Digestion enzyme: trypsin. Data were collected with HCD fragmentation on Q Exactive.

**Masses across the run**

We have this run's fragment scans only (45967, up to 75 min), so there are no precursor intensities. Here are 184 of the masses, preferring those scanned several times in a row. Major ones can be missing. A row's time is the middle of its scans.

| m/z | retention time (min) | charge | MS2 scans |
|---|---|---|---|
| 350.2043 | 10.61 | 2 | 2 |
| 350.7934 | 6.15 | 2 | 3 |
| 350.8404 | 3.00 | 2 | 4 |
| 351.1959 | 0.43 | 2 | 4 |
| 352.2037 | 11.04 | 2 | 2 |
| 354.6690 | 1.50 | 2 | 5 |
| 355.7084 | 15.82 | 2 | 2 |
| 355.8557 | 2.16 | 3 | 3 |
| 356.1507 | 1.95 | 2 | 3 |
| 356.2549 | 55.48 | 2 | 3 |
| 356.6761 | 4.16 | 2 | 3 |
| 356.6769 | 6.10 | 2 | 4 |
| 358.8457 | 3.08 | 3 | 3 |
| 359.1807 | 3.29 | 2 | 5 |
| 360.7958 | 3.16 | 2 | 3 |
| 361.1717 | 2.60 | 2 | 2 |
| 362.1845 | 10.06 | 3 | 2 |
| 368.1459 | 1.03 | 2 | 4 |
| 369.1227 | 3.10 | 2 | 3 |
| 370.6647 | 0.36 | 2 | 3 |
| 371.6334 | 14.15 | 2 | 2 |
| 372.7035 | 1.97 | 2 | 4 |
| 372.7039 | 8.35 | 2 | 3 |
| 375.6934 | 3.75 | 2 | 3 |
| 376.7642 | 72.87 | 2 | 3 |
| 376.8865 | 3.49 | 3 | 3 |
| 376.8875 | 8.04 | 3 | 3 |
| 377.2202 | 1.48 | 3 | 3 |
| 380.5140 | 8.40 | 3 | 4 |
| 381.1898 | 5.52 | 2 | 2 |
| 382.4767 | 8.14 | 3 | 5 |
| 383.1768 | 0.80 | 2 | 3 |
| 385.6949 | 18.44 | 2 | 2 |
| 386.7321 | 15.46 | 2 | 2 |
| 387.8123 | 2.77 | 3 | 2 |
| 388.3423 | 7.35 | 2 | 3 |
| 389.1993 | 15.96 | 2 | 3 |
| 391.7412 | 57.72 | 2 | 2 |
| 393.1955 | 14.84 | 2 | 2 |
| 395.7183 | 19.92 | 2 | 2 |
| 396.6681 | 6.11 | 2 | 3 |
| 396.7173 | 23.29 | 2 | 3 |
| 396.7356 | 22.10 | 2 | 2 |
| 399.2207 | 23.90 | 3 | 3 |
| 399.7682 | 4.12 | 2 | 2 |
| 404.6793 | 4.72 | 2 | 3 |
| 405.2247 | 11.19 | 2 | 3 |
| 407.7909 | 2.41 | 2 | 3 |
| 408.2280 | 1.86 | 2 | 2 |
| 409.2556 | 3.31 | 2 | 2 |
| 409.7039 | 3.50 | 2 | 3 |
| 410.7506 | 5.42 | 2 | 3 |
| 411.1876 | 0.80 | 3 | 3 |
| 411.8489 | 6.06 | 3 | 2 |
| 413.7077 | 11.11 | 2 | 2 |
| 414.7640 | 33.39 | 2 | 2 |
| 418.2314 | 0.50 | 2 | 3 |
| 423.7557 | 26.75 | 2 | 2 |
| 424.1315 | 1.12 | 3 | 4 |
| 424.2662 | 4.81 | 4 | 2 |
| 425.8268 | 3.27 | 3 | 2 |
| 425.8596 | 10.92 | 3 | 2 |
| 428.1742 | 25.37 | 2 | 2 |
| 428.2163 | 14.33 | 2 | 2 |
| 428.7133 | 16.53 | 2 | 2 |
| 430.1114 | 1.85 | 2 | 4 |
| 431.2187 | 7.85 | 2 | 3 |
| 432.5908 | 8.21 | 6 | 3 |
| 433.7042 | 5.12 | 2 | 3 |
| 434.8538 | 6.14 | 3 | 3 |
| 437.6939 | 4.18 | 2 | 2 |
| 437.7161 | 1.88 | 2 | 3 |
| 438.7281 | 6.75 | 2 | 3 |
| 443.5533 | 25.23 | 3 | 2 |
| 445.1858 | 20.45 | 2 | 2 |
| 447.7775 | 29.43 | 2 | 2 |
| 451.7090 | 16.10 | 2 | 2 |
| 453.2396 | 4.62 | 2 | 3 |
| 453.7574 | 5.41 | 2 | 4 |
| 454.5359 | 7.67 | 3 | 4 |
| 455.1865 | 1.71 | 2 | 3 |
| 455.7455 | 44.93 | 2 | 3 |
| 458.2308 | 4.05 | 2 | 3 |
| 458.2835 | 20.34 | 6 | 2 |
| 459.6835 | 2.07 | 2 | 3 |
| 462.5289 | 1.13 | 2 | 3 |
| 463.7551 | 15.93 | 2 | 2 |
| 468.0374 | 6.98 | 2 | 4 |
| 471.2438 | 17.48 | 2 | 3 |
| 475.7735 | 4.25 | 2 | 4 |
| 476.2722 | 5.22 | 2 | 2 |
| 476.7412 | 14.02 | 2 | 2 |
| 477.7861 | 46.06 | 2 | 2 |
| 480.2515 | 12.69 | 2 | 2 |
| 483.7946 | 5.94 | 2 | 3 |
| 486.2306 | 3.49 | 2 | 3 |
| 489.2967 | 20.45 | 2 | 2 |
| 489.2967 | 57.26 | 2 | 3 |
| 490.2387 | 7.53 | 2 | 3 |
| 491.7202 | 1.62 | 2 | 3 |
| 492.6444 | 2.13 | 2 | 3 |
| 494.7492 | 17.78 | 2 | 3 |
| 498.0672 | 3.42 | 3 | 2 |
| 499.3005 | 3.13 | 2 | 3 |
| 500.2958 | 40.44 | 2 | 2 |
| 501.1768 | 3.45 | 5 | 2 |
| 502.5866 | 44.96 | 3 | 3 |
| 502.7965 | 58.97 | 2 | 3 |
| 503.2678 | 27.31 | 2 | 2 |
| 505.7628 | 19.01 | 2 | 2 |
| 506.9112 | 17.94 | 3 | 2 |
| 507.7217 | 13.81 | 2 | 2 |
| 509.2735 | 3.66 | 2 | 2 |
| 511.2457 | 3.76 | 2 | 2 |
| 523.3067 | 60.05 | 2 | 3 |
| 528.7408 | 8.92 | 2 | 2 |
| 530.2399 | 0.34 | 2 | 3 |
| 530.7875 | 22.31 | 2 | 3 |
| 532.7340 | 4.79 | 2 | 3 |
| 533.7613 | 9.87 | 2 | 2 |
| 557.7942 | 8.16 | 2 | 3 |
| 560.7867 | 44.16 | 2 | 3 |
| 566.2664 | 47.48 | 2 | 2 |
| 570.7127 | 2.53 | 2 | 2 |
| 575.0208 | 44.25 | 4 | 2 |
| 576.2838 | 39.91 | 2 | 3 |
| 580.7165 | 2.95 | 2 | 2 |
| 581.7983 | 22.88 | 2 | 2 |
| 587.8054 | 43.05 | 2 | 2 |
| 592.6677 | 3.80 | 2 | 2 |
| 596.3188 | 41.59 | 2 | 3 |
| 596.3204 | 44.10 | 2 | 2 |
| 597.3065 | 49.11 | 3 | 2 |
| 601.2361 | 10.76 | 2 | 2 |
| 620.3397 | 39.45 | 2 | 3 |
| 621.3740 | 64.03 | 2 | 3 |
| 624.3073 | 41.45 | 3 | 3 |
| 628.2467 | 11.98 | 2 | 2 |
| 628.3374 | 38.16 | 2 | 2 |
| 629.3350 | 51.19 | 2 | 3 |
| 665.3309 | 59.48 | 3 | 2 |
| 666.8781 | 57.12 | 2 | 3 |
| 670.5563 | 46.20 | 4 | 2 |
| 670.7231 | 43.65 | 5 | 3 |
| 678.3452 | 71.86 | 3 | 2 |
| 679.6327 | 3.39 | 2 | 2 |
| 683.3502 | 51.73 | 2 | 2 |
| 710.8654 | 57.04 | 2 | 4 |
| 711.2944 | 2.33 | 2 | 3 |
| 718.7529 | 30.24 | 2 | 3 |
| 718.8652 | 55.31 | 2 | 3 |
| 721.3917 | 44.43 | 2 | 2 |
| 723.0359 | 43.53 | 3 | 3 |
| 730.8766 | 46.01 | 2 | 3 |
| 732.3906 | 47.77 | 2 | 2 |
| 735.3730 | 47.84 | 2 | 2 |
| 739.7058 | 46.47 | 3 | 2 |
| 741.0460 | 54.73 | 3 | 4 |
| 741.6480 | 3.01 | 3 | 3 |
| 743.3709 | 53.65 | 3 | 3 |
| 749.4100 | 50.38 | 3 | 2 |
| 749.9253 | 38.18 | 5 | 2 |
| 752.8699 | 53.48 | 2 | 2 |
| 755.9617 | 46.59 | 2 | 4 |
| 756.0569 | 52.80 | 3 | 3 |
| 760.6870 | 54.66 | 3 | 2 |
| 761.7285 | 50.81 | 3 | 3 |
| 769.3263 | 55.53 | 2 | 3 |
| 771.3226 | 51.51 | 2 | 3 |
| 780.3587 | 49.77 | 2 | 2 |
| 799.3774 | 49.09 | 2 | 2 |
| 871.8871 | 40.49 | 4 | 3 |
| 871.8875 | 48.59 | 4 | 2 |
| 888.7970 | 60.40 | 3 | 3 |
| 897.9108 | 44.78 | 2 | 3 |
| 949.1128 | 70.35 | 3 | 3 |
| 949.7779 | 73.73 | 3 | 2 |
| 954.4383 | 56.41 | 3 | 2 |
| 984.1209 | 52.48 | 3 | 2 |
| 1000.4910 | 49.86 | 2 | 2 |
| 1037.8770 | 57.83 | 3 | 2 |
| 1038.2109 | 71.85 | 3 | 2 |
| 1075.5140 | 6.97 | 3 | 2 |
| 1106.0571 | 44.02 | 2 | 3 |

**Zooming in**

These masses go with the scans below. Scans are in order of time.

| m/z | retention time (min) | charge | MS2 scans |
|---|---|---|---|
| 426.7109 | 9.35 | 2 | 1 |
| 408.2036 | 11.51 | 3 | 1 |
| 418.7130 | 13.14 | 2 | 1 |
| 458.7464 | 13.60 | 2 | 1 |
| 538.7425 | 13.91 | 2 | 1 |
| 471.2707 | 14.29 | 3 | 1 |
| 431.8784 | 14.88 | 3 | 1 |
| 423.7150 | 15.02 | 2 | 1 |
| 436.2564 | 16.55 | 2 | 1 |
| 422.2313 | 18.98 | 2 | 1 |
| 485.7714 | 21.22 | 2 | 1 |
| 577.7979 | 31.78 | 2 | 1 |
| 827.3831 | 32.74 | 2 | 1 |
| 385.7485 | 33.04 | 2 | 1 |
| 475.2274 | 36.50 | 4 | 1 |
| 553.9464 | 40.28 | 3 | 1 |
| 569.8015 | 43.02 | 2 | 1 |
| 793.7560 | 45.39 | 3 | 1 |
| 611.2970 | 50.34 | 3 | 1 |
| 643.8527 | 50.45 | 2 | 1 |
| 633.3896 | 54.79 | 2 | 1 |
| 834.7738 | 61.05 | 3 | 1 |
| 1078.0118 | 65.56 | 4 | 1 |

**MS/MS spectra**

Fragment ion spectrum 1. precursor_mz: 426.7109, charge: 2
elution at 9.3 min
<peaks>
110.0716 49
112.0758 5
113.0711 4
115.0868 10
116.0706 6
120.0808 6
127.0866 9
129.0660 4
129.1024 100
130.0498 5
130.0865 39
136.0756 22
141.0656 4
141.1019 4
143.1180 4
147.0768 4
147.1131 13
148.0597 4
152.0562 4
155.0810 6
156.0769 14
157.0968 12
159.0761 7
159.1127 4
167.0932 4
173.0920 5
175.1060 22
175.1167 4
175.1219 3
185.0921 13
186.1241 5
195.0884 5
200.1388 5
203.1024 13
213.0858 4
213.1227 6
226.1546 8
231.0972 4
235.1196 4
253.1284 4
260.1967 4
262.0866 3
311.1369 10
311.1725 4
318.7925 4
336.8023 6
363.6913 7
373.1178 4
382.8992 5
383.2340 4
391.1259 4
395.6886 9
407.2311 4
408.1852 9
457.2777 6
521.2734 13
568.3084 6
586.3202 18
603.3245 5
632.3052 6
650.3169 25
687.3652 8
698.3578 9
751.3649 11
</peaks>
What each peak is: y(1)-H2O = 129.1024, y(1)-NH3 = 130.0865, y(1) = 147.1131, a(2) = 175.1060, b(2)-H2O = 185.0921, b(2) = 203.1024, y(2) = 260.1967, int ENM[Oxidation]-H2O = 373.1178, int ENM[Oxidation] = 391.1259, y(3) = 407.2311, y(4)-CH4SO = 457.2777, y(4) = 521.2734, y(5)-CH4SO = 586.3202, y(5)-H2O = 632.3052, y(5) = 650.3169, y(6)-CH4SO = 687.3652, y(6) = 751.3649
Candidate sequences: {"TTENM[Oxidation]LK": "99%"}

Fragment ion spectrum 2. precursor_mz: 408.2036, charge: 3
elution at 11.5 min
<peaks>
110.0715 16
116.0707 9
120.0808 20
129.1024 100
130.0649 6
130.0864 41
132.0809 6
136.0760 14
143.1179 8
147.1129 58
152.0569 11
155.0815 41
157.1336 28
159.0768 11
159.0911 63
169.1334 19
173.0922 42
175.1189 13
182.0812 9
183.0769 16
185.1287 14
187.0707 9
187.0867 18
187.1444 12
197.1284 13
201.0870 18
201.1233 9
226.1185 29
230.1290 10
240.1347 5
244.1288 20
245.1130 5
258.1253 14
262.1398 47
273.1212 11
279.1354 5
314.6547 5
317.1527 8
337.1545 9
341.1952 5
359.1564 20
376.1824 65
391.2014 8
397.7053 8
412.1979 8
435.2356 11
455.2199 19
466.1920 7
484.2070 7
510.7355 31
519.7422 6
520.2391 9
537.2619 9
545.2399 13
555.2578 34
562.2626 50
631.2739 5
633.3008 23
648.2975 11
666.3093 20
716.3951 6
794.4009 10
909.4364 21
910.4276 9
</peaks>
What each peak is: imm(F) = 120.0808, y(1)-H2O = 129.1024, y(1)-NH3 = 130.0864, y(1) = 147.1129, a(2) = 157.1336, b(2) = 185.1287, y(2)-H2O = 244.1288, y(2)-NH3 = 245.1130, y(2) = 262.1398, y(3)-H2O = 391.2014, y(6)++ = 397.7053, y(7)++ = 455.2199, y(8)-H2O++ = 510.7355, y(8)++ = 519.7422, y(4)-NH3 = 520.2391, y(4) = 537.2619, y(9)++ = 555.2578, y(5)-H2O = 648.2975, y(5) = 666.3093, y(6) = 794.4009, y(7) = 909.4364
Candidate sequences: {"IAEDKEQFDK": "99%"}

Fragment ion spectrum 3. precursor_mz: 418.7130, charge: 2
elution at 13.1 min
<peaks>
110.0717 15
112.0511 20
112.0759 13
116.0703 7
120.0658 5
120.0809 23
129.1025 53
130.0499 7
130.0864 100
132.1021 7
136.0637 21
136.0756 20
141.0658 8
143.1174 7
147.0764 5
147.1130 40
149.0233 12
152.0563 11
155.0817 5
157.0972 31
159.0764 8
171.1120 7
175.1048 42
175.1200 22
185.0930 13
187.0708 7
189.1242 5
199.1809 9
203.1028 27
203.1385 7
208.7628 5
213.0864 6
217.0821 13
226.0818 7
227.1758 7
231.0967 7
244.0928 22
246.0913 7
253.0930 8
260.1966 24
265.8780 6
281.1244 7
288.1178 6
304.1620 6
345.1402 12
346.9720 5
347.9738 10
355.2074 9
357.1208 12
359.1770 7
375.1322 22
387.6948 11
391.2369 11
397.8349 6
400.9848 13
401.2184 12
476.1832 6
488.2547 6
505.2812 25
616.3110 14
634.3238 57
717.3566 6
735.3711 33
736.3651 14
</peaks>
Compared with scan 1, the neutral mass is about 16.00 Da lighter. Shared peaks include scan 1's b(2), y(1) and y(2). Moved by the same mass: scan 1's y(3) to 391.2369, y(4) to 505.2812, y(5) to 634.3238, y(6) to 735.3711.
What each peak is: y(1)-H2O = 129.1025, y(1)-NH3 = 130.0864, y(1) = 147.1130, b(2)-H2O = 185.0930, b(2) = 203.1028, int TE-H2O = 213.0864, int EN-H2O = 226.0818, int TE = 231.0967, int EN = 244.0928, int NM = 246.0913, y(2) = 260.1966, int TEN = 345.1402, int ENM-H2O = 357.1208, int NML = 359.1770, int ENM = 375.1322, y(3) = 391.2369, int TENM = 476.1832, y(4)-NH3 = 488.2547, y(4) = 505.2812, y(5)-H2O = 616.3110, y(5) = 634.3238, y(6)-H2O = 717.3566, y(6) = 735.3711
Candidate sequences: {"TTENMLK": "99%"}

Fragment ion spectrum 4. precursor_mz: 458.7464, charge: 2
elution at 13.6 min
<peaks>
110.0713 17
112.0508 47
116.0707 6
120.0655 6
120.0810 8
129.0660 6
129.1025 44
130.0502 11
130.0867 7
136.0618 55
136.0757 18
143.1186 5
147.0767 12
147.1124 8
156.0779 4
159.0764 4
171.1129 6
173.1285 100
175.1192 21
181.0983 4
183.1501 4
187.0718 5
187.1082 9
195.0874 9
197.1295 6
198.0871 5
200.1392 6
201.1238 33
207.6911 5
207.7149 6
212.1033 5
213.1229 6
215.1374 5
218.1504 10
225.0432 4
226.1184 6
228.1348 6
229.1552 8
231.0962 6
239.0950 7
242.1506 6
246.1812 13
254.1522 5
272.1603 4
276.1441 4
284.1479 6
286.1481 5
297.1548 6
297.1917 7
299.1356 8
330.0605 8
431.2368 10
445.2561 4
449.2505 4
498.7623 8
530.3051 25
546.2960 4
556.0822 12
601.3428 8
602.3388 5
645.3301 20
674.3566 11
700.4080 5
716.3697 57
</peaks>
What each peak is: a(2) = 173.1285, y(1) = 175.1192, b(2) = 201.1238, b(3)-H2O = 254.1522, b(3) = 272.1603, y(2)-NH3 = 286.1481, y(3) = 431.2368, y(4) = 530.3051, y(5) = 645.3301, y(6) = 716.3697
Candidate sequences: {"SLADVQQR": "80%"}

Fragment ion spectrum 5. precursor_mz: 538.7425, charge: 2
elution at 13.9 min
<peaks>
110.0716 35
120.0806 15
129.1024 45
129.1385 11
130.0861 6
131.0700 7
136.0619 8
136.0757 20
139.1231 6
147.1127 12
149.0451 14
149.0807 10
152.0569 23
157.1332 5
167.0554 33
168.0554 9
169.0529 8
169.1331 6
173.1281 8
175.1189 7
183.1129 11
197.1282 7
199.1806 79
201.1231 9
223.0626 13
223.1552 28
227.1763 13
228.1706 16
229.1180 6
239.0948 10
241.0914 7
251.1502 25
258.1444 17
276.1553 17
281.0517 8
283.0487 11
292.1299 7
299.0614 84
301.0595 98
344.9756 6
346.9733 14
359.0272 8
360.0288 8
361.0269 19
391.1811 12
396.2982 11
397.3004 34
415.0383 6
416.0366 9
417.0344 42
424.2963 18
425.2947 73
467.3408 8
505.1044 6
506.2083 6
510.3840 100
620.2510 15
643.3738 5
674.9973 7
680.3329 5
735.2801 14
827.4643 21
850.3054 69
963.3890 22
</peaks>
What each peak is: y(1)-H2O = 129.1024, y(1)-NH3 = 130.0861, y(1) = 147.1127, a(2) = 199.1806, b(2) = 227.1763, y(2)-H2O = 258.1444, y(2) = 276.1553, y(3) = 391.1811, y(4) = 506.2083, y(5) = 620.2510, y(6) = 735.2801, y(7) = 850.3054, y(8) = 963.3890
Candidate sequences: {"LLDDNDDEK": "99%"}

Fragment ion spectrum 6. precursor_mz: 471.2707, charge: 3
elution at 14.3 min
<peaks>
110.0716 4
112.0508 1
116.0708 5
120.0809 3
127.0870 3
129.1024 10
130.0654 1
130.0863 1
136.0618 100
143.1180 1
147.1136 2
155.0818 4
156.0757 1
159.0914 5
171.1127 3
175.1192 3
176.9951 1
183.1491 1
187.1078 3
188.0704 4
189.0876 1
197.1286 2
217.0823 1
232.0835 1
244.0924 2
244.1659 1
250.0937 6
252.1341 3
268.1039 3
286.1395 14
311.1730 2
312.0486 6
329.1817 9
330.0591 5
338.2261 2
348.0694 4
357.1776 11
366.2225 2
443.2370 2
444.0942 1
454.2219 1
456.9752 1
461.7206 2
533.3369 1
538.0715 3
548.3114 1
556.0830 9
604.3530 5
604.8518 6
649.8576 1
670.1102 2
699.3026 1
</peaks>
What each peak is: no ion series assigned
Candidate sequences: unknown

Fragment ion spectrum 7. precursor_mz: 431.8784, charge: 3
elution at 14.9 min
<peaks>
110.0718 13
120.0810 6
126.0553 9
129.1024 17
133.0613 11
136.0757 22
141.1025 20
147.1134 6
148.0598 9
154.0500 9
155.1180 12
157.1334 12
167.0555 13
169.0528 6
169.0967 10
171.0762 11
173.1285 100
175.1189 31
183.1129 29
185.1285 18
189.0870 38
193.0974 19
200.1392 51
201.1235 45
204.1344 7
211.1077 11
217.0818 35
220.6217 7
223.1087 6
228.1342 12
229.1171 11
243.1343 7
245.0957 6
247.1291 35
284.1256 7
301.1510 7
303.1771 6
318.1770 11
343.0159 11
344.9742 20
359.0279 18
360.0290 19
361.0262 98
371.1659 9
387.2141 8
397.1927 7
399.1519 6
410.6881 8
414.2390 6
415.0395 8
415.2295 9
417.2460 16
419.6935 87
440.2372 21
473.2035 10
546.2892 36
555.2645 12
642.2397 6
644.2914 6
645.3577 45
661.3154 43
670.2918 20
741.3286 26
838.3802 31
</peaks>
What each peak is: imm(H) = 110.0718, y(1) = 175.1189, a(2) = 200.1392, b(2)-NH3 = 211.1077, y(3)++ = 220.6217, b(2) = 228.1342, int PAD = 284.1256, y(2) = 303.1771, y(6)++ = 371.1659, int PADD = 399.1519, y(7)-H2O++ = 410.6881, y(7)++ = 419.6935, y(3) = 440.2372, y(4) = 555.2645, y(5) = 670.2918, y(6) = 741.3286, y(7) = 838.3802
Candidate sequences: {"NLEVPADDHQR": "99%"}

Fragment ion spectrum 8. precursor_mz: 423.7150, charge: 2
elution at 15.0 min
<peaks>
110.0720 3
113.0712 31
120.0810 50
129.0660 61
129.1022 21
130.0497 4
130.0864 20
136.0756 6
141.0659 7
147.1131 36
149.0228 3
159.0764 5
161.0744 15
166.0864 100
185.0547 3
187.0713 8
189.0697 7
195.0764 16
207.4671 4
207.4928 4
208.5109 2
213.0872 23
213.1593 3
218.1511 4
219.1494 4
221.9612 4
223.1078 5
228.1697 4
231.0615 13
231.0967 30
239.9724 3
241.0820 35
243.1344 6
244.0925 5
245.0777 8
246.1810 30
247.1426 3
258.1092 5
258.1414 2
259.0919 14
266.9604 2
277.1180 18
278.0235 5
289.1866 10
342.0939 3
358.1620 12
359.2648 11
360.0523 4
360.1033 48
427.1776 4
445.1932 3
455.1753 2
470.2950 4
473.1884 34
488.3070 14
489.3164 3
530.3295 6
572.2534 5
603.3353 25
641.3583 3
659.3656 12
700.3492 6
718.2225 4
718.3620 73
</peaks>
What each peak is: b(2) = 129.0660, y(1)-H2O = 129.1022, y(1)-NH3 = 130.0864, y(1) = 147.1131, y(2)-H2O = 228.1697, b(3) = 244.0925, y(2) = 246.1810, int DDE-H2O = 342.0939, int DEL = 358.1620, y(3) = 359.2648, int DDE = 360.1033, y(4)-H2O = 470.2950, int DDEL = 473.1884, y(4) = 488.3070, y(5) = 603.3353, y(6)-H2O = 700.3492, y(6) = 718.3620
Candidate sequences: {"GADDELVK": "99%"}

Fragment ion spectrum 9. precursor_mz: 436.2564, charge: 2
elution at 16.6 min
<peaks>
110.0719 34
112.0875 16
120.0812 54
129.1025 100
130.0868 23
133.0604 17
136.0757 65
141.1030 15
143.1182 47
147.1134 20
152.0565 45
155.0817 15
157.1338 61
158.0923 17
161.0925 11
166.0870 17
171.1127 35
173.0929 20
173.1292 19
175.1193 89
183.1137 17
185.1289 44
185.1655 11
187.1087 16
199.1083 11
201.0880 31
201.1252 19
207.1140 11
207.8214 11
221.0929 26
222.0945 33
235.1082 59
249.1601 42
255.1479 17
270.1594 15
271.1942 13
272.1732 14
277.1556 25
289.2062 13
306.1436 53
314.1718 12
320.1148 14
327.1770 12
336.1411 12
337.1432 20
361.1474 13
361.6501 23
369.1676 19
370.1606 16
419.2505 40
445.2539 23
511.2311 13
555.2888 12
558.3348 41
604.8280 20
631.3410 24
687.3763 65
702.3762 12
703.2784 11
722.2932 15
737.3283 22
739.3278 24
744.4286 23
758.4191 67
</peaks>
What each peak is: imm(R-NH3) = 112.0875, a(2) = 157.1338, y(1)-NH3 = 158.0923, y(1) = 175.1193, b(2) = 185.1289, b(3) = 314.1718, y(4) = 445.2539, y(5) = 558.3348, y(6) = 687.3763, y(7) = 758.4191
Candidate sequences: {"IAELQAAR": "85%"}

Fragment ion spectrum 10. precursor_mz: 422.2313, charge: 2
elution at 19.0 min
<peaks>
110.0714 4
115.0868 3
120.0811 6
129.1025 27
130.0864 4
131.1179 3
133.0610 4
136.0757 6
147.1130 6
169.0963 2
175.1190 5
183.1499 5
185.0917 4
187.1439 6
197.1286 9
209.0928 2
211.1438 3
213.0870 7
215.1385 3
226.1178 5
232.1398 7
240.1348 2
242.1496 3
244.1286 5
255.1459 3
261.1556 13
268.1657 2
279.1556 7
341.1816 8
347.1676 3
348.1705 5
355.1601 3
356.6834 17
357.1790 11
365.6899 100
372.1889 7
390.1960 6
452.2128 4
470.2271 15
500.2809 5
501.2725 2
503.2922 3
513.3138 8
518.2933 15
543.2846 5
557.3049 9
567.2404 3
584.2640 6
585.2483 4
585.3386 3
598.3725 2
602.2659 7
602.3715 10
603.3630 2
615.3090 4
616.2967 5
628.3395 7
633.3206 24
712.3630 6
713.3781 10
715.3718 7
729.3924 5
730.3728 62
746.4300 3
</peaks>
What each peak is: y(1)-H2O = 129.1025, y(1)-NH3 = 130.0864, y(1) = 147.1130, a(2) = 183.1499, int PD-CO = 185.0917, b(2) = 211.1438, int PD = 213.0870, y(2)-NH3 = 244.1286, y(2) = 261.1556, int PDK = 341.1816, y(6)-H2O++ = 356.6834, y(6)-NH3++ = 357.1790, y(6)++ = 365.6899, y(3)-H2O = 372.1889, y(3) = 390.1960, int PDKE = 470.2271, y(4)-H2O = 500.2809, y(4) = 518.2933, int PDKEN = 584.2640, y(5)-H2O = 615.3090, y(5)-NH3 = 616.2967, y(5) = 633.3206, y(6)-H2O = 712.3630, y(6) = 730.3728
Candidate sequences: {"IPDKENK": "99%"}

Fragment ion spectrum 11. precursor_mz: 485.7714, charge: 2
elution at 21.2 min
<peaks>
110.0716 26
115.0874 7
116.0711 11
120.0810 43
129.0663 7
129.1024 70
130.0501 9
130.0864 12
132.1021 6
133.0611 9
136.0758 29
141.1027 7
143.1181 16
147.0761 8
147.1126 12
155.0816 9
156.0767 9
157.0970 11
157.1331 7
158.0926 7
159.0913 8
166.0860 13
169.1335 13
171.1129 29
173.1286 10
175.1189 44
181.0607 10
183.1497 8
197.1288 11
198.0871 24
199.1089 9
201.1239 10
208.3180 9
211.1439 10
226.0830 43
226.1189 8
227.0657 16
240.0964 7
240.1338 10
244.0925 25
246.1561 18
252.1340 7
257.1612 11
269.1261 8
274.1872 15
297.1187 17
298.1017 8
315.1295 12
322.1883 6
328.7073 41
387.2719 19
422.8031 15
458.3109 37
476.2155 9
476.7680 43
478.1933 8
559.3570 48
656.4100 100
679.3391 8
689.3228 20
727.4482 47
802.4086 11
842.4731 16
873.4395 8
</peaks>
What each peak is: y(1)-NH3 = 158.0926, int PT-CO = 171.1129, y(1) = 175.1189, int PT = 199.1089, b(2)-H2O = 226.0830, b(2)-NH3 = 227.0657, b(2) = 244.0925, y(2)-NH3 = 257.1612, y(2) = 274.1872, b(3)-H2O = 297.1187, b(3)-NH3 = 298.1017, b(3) = 315.1295, y(6)++ = 328.7073, y(3) = 387.2719, y(4) = 458.3109, precursor-H2O++ = 476.7680, y(5) = 559.3570, y(6) = 656.4100, b(7)-H2O = 679.3391, y(7) = 727.4482, y(8) = 842.4731
Candidate sequences: {"QDAPTALVR": "99%"}

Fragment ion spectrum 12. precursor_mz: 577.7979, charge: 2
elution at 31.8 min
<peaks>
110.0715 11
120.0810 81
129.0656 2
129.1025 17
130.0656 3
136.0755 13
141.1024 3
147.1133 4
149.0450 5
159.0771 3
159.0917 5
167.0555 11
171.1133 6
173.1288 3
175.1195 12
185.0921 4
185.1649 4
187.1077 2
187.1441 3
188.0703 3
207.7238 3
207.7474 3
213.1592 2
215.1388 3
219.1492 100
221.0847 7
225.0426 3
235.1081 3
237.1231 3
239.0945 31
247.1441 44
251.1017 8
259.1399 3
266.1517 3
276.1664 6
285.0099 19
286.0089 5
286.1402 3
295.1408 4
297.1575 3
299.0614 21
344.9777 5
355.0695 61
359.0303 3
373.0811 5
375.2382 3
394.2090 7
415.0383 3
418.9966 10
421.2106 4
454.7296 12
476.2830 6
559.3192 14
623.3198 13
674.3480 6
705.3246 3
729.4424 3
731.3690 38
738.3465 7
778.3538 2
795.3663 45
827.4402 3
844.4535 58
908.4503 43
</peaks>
What each peak is: imm(F) = 120.0810, int LG = 171.1133, y(1) = 175.1195, int VL-CO = 185.1649, int VL = 213.1592, a(2) = 219.1492, b(2) = 247.1441, y(2)-NH3 = 259.1399, y(2) = 276.1664, int LGD = 286.1402, y(3) = 375.2382, y(8)++ = 454.7296, y(4) = 476.2830, y(5)-CH4SO = 559.3192, y(5) = 623.3198, y(6)-CH4SO = 674.3480, y(7)-CH4SO = 731.3690, y(6) = 738.3465, y(7) = 795.3663, y(8)-CH4SO = 844.4535, y(8) = 908.4503
Candidate sequences: {"FVLGDM[Oxidation]TVTR": "99%"}

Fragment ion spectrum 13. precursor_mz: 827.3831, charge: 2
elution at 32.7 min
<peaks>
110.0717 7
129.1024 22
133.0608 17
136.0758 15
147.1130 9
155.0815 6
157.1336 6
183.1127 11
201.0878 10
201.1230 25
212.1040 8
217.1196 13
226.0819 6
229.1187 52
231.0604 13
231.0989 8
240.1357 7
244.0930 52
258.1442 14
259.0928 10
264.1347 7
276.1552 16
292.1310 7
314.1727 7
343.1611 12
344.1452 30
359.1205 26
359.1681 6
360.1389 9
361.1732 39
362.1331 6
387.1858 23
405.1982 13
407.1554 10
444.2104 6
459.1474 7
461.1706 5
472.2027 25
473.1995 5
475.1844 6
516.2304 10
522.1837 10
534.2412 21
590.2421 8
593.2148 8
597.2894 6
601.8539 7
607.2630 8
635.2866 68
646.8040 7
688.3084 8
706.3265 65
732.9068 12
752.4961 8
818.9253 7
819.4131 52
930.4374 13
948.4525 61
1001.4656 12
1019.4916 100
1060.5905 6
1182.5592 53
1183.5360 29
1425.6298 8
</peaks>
What each peak is: y(1)-H2O = 129.1024, imm(Y) = 136.0758, y(1) = 147.1130, int AE = 201.0878, a(2) = 201.1230, b(2) = 229.1187, int DD = 231.0604, int TE = 231.0989, int DQ = 244.0930, y(2)-H2O = 258.1442, int EE = 259.0928, int QY-CO = 264.1347, y(2) = 276.1552, int QY = 292.1310, int AEL = 314.1727, b(3) = 344.1452, int DDQ = 359.1205, int TEE = 360.1389, y(3)-H2O = 387.1858, y(3) = 405.1982, int DQY = 407.1554, a(4) = 444.2104, b(4) = 472.2027, y(4)-H2O = 516.2304, int DDQY = 522.1837, y(4) = 534.2412, y(5) = 635.2866, y(11)-H2O++ = 646.8040, y(6)-H2O = 688.3084, y(6) = 706.3265, y(7) = 819.4131, y(8) = 948.4525, b(9)-H2O = 1001.4656, y(9) = 1019.4916, y(10) = 1182.5592, y(12) = 1425.6298
Candidate sequences: {"LDDQYAELATEEEK": "99%"}

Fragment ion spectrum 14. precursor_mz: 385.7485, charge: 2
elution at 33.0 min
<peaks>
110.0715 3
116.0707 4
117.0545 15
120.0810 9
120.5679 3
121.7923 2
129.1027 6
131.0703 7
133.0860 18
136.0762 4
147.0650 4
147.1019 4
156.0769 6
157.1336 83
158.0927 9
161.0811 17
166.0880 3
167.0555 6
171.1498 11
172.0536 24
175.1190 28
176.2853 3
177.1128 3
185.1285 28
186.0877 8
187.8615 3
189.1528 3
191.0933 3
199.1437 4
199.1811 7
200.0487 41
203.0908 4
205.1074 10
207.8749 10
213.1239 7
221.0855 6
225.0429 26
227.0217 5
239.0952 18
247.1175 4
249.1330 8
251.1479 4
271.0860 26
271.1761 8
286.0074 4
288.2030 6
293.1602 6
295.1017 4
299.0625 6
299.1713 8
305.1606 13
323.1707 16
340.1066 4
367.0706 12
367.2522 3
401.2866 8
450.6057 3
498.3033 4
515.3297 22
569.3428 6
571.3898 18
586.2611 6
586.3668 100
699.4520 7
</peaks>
What each peak is: a(2) = 157.1336, y(1)-NH3 = 158.0927, y(1) = 175.1190, b(2) = 185.1285, int AN = 186.0877, y(2)-NH3 = 271.1761, y(2) = 288.2030, int LAN = 299.1713, y(3) = 401.2866, y(4)-NH3 = 498.3033, y(4) = 515.3297, y(5)-NH3 = 569.3428, y(5) = 586.3668, y(6) = 699.4520
Candidate sequences: {"ALANLLR": "95%"}

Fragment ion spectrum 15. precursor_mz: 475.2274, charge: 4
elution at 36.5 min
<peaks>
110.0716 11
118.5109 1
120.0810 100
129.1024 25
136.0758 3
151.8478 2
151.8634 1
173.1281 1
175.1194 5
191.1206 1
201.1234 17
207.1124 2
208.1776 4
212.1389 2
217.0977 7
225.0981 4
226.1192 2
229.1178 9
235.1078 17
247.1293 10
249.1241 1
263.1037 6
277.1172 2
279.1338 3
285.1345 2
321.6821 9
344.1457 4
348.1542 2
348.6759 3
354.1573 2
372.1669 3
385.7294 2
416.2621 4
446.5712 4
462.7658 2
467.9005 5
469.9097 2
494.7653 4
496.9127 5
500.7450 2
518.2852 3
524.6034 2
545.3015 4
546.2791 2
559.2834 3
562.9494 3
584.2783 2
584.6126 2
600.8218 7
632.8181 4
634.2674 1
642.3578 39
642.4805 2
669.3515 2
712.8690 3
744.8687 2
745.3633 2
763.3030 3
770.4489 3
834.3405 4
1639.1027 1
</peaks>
What each peak is: imm(H) = 110.0716, imm(F) = 120.0810, y(1) = 175.1194, int SH = 225.0981, a(2) = 235.1078, int FE-CO = 249.1241, b(2) = 263.1037, int FE = 277.1172, int HF = 285.1345, y(5)++ = 321.6821, int FEA = 348.1542, int FSH-H2O = 354.1573, int FSH = 372.1669, y(6)++ = 385.7294, y(3) = 416.2621, y(8)-CH4SO++ = 462.7658, y(11)+++ = 467.9005, y(8)++ = 494.7653, y(12)+++ = 496.9127, y(4) = 545.3015, y(9)++ = 559.2834, y(14)+++ = 584.2783, y(14)+++ isotope = 584.6126, y(10)-CH4SO++ = 600.8218, y(10)++ = 632.8181, b(5) = 634.2674, y(5) = 642.3578, y(12)-CH4SO++ = 712.8690, y(12)++ = 744.8687, y(6) = 770.4489
Candidate sequences: {"FDFSHFEAM[Oxidation]KPEQIR": "99%"}

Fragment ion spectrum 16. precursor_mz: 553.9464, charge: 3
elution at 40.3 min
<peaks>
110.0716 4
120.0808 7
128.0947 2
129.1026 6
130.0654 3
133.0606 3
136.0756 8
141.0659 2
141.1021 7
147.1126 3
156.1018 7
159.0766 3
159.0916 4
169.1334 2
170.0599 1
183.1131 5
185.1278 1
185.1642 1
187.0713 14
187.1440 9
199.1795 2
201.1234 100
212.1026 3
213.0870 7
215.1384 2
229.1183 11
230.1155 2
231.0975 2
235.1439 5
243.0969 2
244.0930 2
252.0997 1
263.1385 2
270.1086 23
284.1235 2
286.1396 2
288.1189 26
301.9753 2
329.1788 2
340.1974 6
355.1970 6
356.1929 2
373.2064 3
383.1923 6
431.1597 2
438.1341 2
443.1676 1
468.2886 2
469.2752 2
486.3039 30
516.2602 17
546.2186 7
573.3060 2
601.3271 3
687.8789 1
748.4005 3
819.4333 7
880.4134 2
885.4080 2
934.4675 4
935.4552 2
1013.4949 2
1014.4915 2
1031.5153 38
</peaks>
What each peak is: imm(F) = 120.0808, y(1)-H2O = 129.1026, y(1) = 147.1126, int GE-CO = 159.0766, int GE = 187.0713, int TI-CO = 187.1440, a(2) = 201.1234, int PN = 212.1026, int PD = 213.0870, int TI = 215.1384, b(2) = 229.1183, int ET = 231.0975, y(4)-NH3++ = 235.1439, int GET-H2O = 270.1086, int PDA = 284.1235, b(3) = 286.1396, int GET = 288.1189, int PNK = 340.1974, y(4)-NH3 = 469.2752, y(4) = 486.3039, y(9)++ = 516.2602, int PDAFD = 546.2186, y(5) = 601.3271, y(6) = 748.4005, y(7) = 819.4333, y(8) = 934.4675, y(9)-H2O = 1013.4949, y(9)-NH3 = 1014.4915, y(9) = 1031.5153
Candidate sequences: {"DIGETIPDAFDPNKK": "99%"}

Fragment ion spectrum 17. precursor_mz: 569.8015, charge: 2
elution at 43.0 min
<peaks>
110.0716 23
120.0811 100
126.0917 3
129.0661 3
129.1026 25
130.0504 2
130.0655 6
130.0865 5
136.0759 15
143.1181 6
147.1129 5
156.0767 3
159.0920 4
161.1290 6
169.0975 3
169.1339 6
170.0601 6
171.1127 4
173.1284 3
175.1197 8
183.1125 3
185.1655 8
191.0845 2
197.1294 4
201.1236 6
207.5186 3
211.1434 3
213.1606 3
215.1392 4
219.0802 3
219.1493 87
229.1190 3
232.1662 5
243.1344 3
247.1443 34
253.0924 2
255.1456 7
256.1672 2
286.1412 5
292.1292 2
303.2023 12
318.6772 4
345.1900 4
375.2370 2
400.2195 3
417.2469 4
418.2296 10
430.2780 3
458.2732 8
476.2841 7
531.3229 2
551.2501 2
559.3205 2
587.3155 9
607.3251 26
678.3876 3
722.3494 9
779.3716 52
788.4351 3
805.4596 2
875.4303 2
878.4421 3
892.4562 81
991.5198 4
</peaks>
Relative to scan 12, the neutral mass is about 15.99 Da lighter. Shared peaks include scan 12's b(2), y(1), y(3) and y(4). Shifted by that mass: scan 12's y(5) to 607.3251, y(6) to 722.3494, y(7) to 779.3716, y(8) to 892.4562.
What each peak is: imm(F) = 120.0811, int LG-CO = 143.1181, int LG = 171.1127, int TV-CO = 173.1284, y(1) = 175.1197, int TV-H2O = 183.1125, int VL-CO = 185.1655, int TV = 201.1236, int VL = 213.1606, a(2) = 219.1493, b(2) = 247.1443, int LGD = 286.1412, y(3) = 375.2370, b(4) = 417.2469, y(4)-H2O = 458.2732, y(4) = 476.2841, y(5) = 607.3251, y(6) = 722.3494, y(7) = 779.3716, y(8)-NH3 = 875.4303, y(8) = 892.4562, y(9) = 991.5198
Candidate sequences: {"FVLGDMTVTR": "99%"}

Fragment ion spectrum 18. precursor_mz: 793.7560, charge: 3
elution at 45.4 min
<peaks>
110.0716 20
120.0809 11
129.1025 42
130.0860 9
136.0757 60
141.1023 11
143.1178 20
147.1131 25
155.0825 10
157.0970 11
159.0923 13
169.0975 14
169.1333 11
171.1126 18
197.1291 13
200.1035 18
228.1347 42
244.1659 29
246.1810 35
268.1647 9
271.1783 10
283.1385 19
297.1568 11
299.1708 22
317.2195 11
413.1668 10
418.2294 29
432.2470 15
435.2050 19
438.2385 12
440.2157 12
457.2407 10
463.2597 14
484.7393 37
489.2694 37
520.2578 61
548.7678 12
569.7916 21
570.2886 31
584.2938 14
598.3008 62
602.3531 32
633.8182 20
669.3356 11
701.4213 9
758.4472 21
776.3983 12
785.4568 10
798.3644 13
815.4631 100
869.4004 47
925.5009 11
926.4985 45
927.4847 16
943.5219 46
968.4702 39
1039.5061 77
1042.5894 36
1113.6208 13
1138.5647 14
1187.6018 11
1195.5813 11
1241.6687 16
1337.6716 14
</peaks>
What each peak is: y(1)-H2O = 129.1025, y(1)-NH3 = 130.0860, int AV-CO = 143.1178, y(1) = 147.1131, int VG = 157.0970, int AV = 171.1126, int GAA = 200.1035, int VQ = 228.1347, y(2) = 246.1810, int AVQ = 299.1708, int PDEA = 413.1668, y(4) = 418.2294, b(8)++ = 435.2050, b(4)-NH3 = 440.2157, b(4) = 457.2407, y(10)-H2O++ = 463.2597, b(9)++ = 484.7393, y(5) = 489.2694, b(10)++ = 520.2578, b(11)++ = 569.7916, b(12)++ = 598.3008, y(6) = 602.3531, b(13)++ = 633.8182, b(14)++ = 669.3356, y(7) = 701.4213, y(8) = 758.4472, b(7) = 798.3644, y(9) = 815.4631, b(8) = 869.4004, y(10)-H2O = 925.5009, y(10)-NH3 = 926.4985, y(10) = 943.5219, b(9) = 968.4702, b(10) = 1039.5061, y(11) = 1042.5894, y(12) = 1113.6208, b(11) = 1138.5647, b(14) = 1337.6716
Candidate sequences: {"KDVNPDEAVAVGAAVQGGVLAGDVK": "99%"}

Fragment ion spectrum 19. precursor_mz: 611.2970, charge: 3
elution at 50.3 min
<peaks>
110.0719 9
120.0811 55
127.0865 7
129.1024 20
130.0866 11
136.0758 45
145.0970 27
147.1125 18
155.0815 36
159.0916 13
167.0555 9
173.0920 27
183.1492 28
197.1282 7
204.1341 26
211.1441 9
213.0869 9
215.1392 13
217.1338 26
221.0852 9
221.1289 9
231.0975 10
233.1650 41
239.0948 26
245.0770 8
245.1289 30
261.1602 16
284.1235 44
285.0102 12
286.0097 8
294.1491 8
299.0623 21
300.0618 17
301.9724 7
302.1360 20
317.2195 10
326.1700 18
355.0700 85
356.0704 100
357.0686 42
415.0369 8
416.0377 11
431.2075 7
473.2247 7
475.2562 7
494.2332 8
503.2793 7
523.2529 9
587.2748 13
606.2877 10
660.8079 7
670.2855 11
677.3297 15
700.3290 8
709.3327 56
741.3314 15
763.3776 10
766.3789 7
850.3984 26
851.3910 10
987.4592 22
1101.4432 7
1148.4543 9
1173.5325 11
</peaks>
What each peak is: imm(H) = 110.0719, imm(F) = 120.0811, y(1)-H2O = 129.1024, y(1)-NH3 = 130.0866, a(2) = 145.0970, y(1) = 147.1125, b(2)-H2O = 155.0815, imm(W) = 159.0916, b(2) = 173.0920, y(2) = 204.1341, b(3)-H2O = 284.1235, b(3) = 302.1360, y(3) = 317.2195, int PFW = 431.2075, y(9)++ = 494.2332, y(5) = 503.2793, y(10)++ = 587.2748, y(11)++ = 660.8079, y(12)-H2O++ = 700.3290, y(12)++ = 709.3327, y(7) = 763.3776, y(8) = 850.3984, y(9) = 987.4592, y(10) = 1173.5325
Candidate sequences: {"ATEIPFWHSMEGELGK": "99%"}

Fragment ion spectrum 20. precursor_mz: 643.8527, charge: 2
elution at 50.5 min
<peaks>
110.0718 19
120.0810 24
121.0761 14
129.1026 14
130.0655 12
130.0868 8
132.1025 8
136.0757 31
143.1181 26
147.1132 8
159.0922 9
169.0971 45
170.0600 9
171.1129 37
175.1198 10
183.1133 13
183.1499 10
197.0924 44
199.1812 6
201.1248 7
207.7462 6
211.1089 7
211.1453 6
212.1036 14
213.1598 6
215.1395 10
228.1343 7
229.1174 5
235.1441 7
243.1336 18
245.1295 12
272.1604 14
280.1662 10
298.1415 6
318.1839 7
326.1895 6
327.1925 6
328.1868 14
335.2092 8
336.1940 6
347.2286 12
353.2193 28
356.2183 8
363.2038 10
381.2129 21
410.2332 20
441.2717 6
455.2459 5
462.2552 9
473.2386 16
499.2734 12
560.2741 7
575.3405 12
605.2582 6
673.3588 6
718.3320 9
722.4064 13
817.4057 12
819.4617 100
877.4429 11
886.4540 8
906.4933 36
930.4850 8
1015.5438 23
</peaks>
What each peak is: y(1) = 175.1198, a(2) = 215.1395, b(2) = 243.1336, b(3) = 356.2183, y(5) = 605.2582, y(6) = 718.3320, y(7) = 817.4057, y(8) = 930.4850
Candidate sequences: {"IEILVLDEADR as its M+1 isotope": "80%"}

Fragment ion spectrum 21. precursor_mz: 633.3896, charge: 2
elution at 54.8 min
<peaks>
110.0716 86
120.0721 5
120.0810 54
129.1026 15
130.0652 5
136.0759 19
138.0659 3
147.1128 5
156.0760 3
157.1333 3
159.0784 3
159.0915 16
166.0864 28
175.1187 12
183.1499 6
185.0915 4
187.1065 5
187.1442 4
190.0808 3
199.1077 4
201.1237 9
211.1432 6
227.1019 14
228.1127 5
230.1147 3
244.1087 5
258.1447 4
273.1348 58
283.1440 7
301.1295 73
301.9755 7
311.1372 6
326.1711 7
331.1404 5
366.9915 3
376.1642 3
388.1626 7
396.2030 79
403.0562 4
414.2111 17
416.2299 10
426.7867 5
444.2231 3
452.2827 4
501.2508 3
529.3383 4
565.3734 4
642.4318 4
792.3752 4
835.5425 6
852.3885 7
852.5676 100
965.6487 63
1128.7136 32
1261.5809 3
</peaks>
What each peak is: imm(H) = 110.0716, imm(Y) = 136.0759, y(1) = 175.1187, int LP-CO = 183.1499, int LP = 211.1432, a(2) = 273.1348, b(2) = 301.1295, b(3)-H2O = 396.2030, b(3) = 414.2111, y(7)++ = 426.7867, int PLIQL = 565.3734, y(5) = 642.4318, y(7)-NH3 = 835.5425, y(7) = 852.5676, y(8) = 965.6487, y(9) = 1128.7136
Candidate sequences: {"HYLPLIQLLR": "99%"}

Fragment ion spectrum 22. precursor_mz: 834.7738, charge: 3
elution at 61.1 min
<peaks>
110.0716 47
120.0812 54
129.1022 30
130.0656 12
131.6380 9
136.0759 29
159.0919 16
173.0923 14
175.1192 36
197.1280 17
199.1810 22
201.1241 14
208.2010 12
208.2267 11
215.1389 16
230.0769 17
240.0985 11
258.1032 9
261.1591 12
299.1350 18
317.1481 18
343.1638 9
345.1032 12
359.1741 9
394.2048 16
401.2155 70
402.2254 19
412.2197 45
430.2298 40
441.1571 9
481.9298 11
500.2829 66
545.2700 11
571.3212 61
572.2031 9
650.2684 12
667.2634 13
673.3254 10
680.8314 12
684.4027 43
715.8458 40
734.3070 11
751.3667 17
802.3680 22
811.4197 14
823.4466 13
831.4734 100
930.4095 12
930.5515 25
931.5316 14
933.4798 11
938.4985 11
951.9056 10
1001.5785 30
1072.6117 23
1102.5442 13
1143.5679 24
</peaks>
What each peak is: imm(F) = 120.0812, imm(Y) = 136.0759, b(2) = 173.0923, y(1) = 175.1192, int VP = 197.1280, int SL = 201.1241, int FL = 261.1591, b(4)-H2O = 299.1350, b(4) = 317.1481, y(3) = 401.2155, b(5)-H2O = 412.2197, b(5) = 430.2298, y(4) = 500.2829, int PGLNY = 545.2700, y(5) = 571.3212, y(6) = 684.4027, y(7) = 831.4734, y(8) = 930.5515, y(9) = 1001.5785, y(10) = 1072.6117, b(11) = 1102.5442
Candidate sequences: {"TAGSLPGLNYQEQAAAVFLAVPER": "99%"}

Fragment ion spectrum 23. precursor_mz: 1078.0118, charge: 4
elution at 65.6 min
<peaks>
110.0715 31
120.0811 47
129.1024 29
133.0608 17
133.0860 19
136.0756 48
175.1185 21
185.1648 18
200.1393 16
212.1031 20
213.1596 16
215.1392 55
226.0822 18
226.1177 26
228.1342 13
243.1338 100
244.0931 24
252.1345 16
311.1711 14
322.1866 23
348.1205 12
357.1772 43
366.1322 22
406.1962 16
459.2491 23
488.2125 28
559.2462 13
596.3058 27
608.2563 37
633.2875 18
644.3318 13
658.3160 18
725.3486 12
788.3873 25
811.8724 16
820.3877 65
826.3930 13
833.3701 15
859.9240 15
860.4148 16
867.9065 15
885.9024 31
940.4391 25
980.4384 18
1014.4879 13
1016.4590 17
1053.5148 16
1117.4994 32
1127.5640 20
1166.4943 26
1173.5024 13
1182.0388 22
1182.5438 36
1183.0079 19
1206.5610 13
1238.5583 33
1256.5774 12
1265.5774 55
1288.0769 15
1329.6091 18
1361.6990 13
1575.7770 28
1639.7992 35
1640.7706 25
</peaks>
What each peak is: imm(H) = 110.0715, imm(F) = 120.0811, imm(Y) = 136.0756, y(1) = 175.1185, int VI-CO = 185.1648, int NL-CO = 200.1393, int PN = 212.1031, int VI = 213.1596, a(2) = 215.1392, int EN-H2O = 226.0822, int PQ = 226.1177, int NL = 228.1342, b(2) = 243.1338, int EN = 244.0931, int PNV = 311.1711, y(2) = 322.1866, int YSD-H2O = 348.1205, int IEN = 357.1772, int YSD = 366.1322, b(3) = 406.1962, y(3) = 459.2491, int DPQF = 488.2125, y(4) = 596.3058, b(5) = 608.2563, int PQFDAV = 658.3160, y(5) = 725.3486, y(13)-CH4SO++ = 788.3873, y(13)-NH3++ = 811.8724, y(13)++ = 820.3877, y(6) = 826.3930, b(7) = 833.3701, y(14)++ = 885.9024, y(7) = 940.4391, b(8) = 980.4384, y(16)++ = 1016.4590, y(8) = 1053.5148, y(18)++ = 1117.4994, b(10) = 1166.4943, y(19)-NH3++ = 1173.5024, y(9) = 1182.5438, y(20)-CH4SO++ = 1206.5610, y(20)++ = 1238.5583, b(11) = 1265.5774, y(21)++ = 1288.0769, y(10) = 1329.6091
Candidate sequences: {"IEYSDPQFDAVIENLVLESDNFMPNVM[Oxidation]EINTEHHFR": "99%"}

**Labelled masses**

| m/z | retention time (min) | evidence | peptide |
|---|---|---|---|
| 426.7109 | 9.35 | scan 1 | TTENM[Oxidation]LK |
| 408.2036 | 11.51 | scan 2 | IAEDKEQFDK |
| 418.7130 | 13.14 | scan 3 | TTENMLK |
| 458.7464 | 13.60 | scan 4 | SLADVQQR (uncertain) |
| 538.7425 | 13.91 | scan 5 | LLDDNDDEK |
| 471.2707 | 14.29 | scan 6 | not assigned |
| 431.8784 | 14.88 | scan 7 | NLEVPADDHQR |
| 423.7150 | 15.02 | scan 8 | GADDELVK |
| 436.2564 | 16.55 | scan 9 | IAELQAAR |
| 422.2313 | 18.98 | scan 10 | IPDKENK |
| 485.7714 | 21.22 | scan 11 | QDAPTALVR |
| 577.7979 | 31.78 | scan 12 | FVLGDM[Oxidation]TVTR |
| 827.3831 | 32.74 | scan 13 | LDDQYAELATEEEK |
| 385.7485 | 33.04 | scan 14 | ALANLLR |
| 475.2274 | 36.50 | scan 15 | FDFSHFEAM[Oxidation]KPEQIR |
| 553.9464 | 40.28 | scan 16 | DIGETIPDAFDPNKK |
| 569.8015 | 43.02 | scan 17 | FVLGDMTVTR |
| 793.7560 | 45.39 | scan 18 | KDVNPDEAVAVGAAVQGGVLAGDVK |
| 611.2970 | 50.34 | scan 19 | ATEIPFWHSMEGELGK |
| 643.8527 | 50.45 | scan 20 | IEILVLDEADR as its M+1 isotope (uncertain) |
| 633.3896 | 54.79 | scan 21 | HYLPLIQLLR |
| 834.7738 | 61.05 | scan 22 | TAGSLPGLNYQEQAAAVFLAVPER |
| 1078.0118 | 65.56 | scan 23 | IEYSDPQFDAVIENLVLESDNFMPNVM[Oxidation]EINTEHHFR |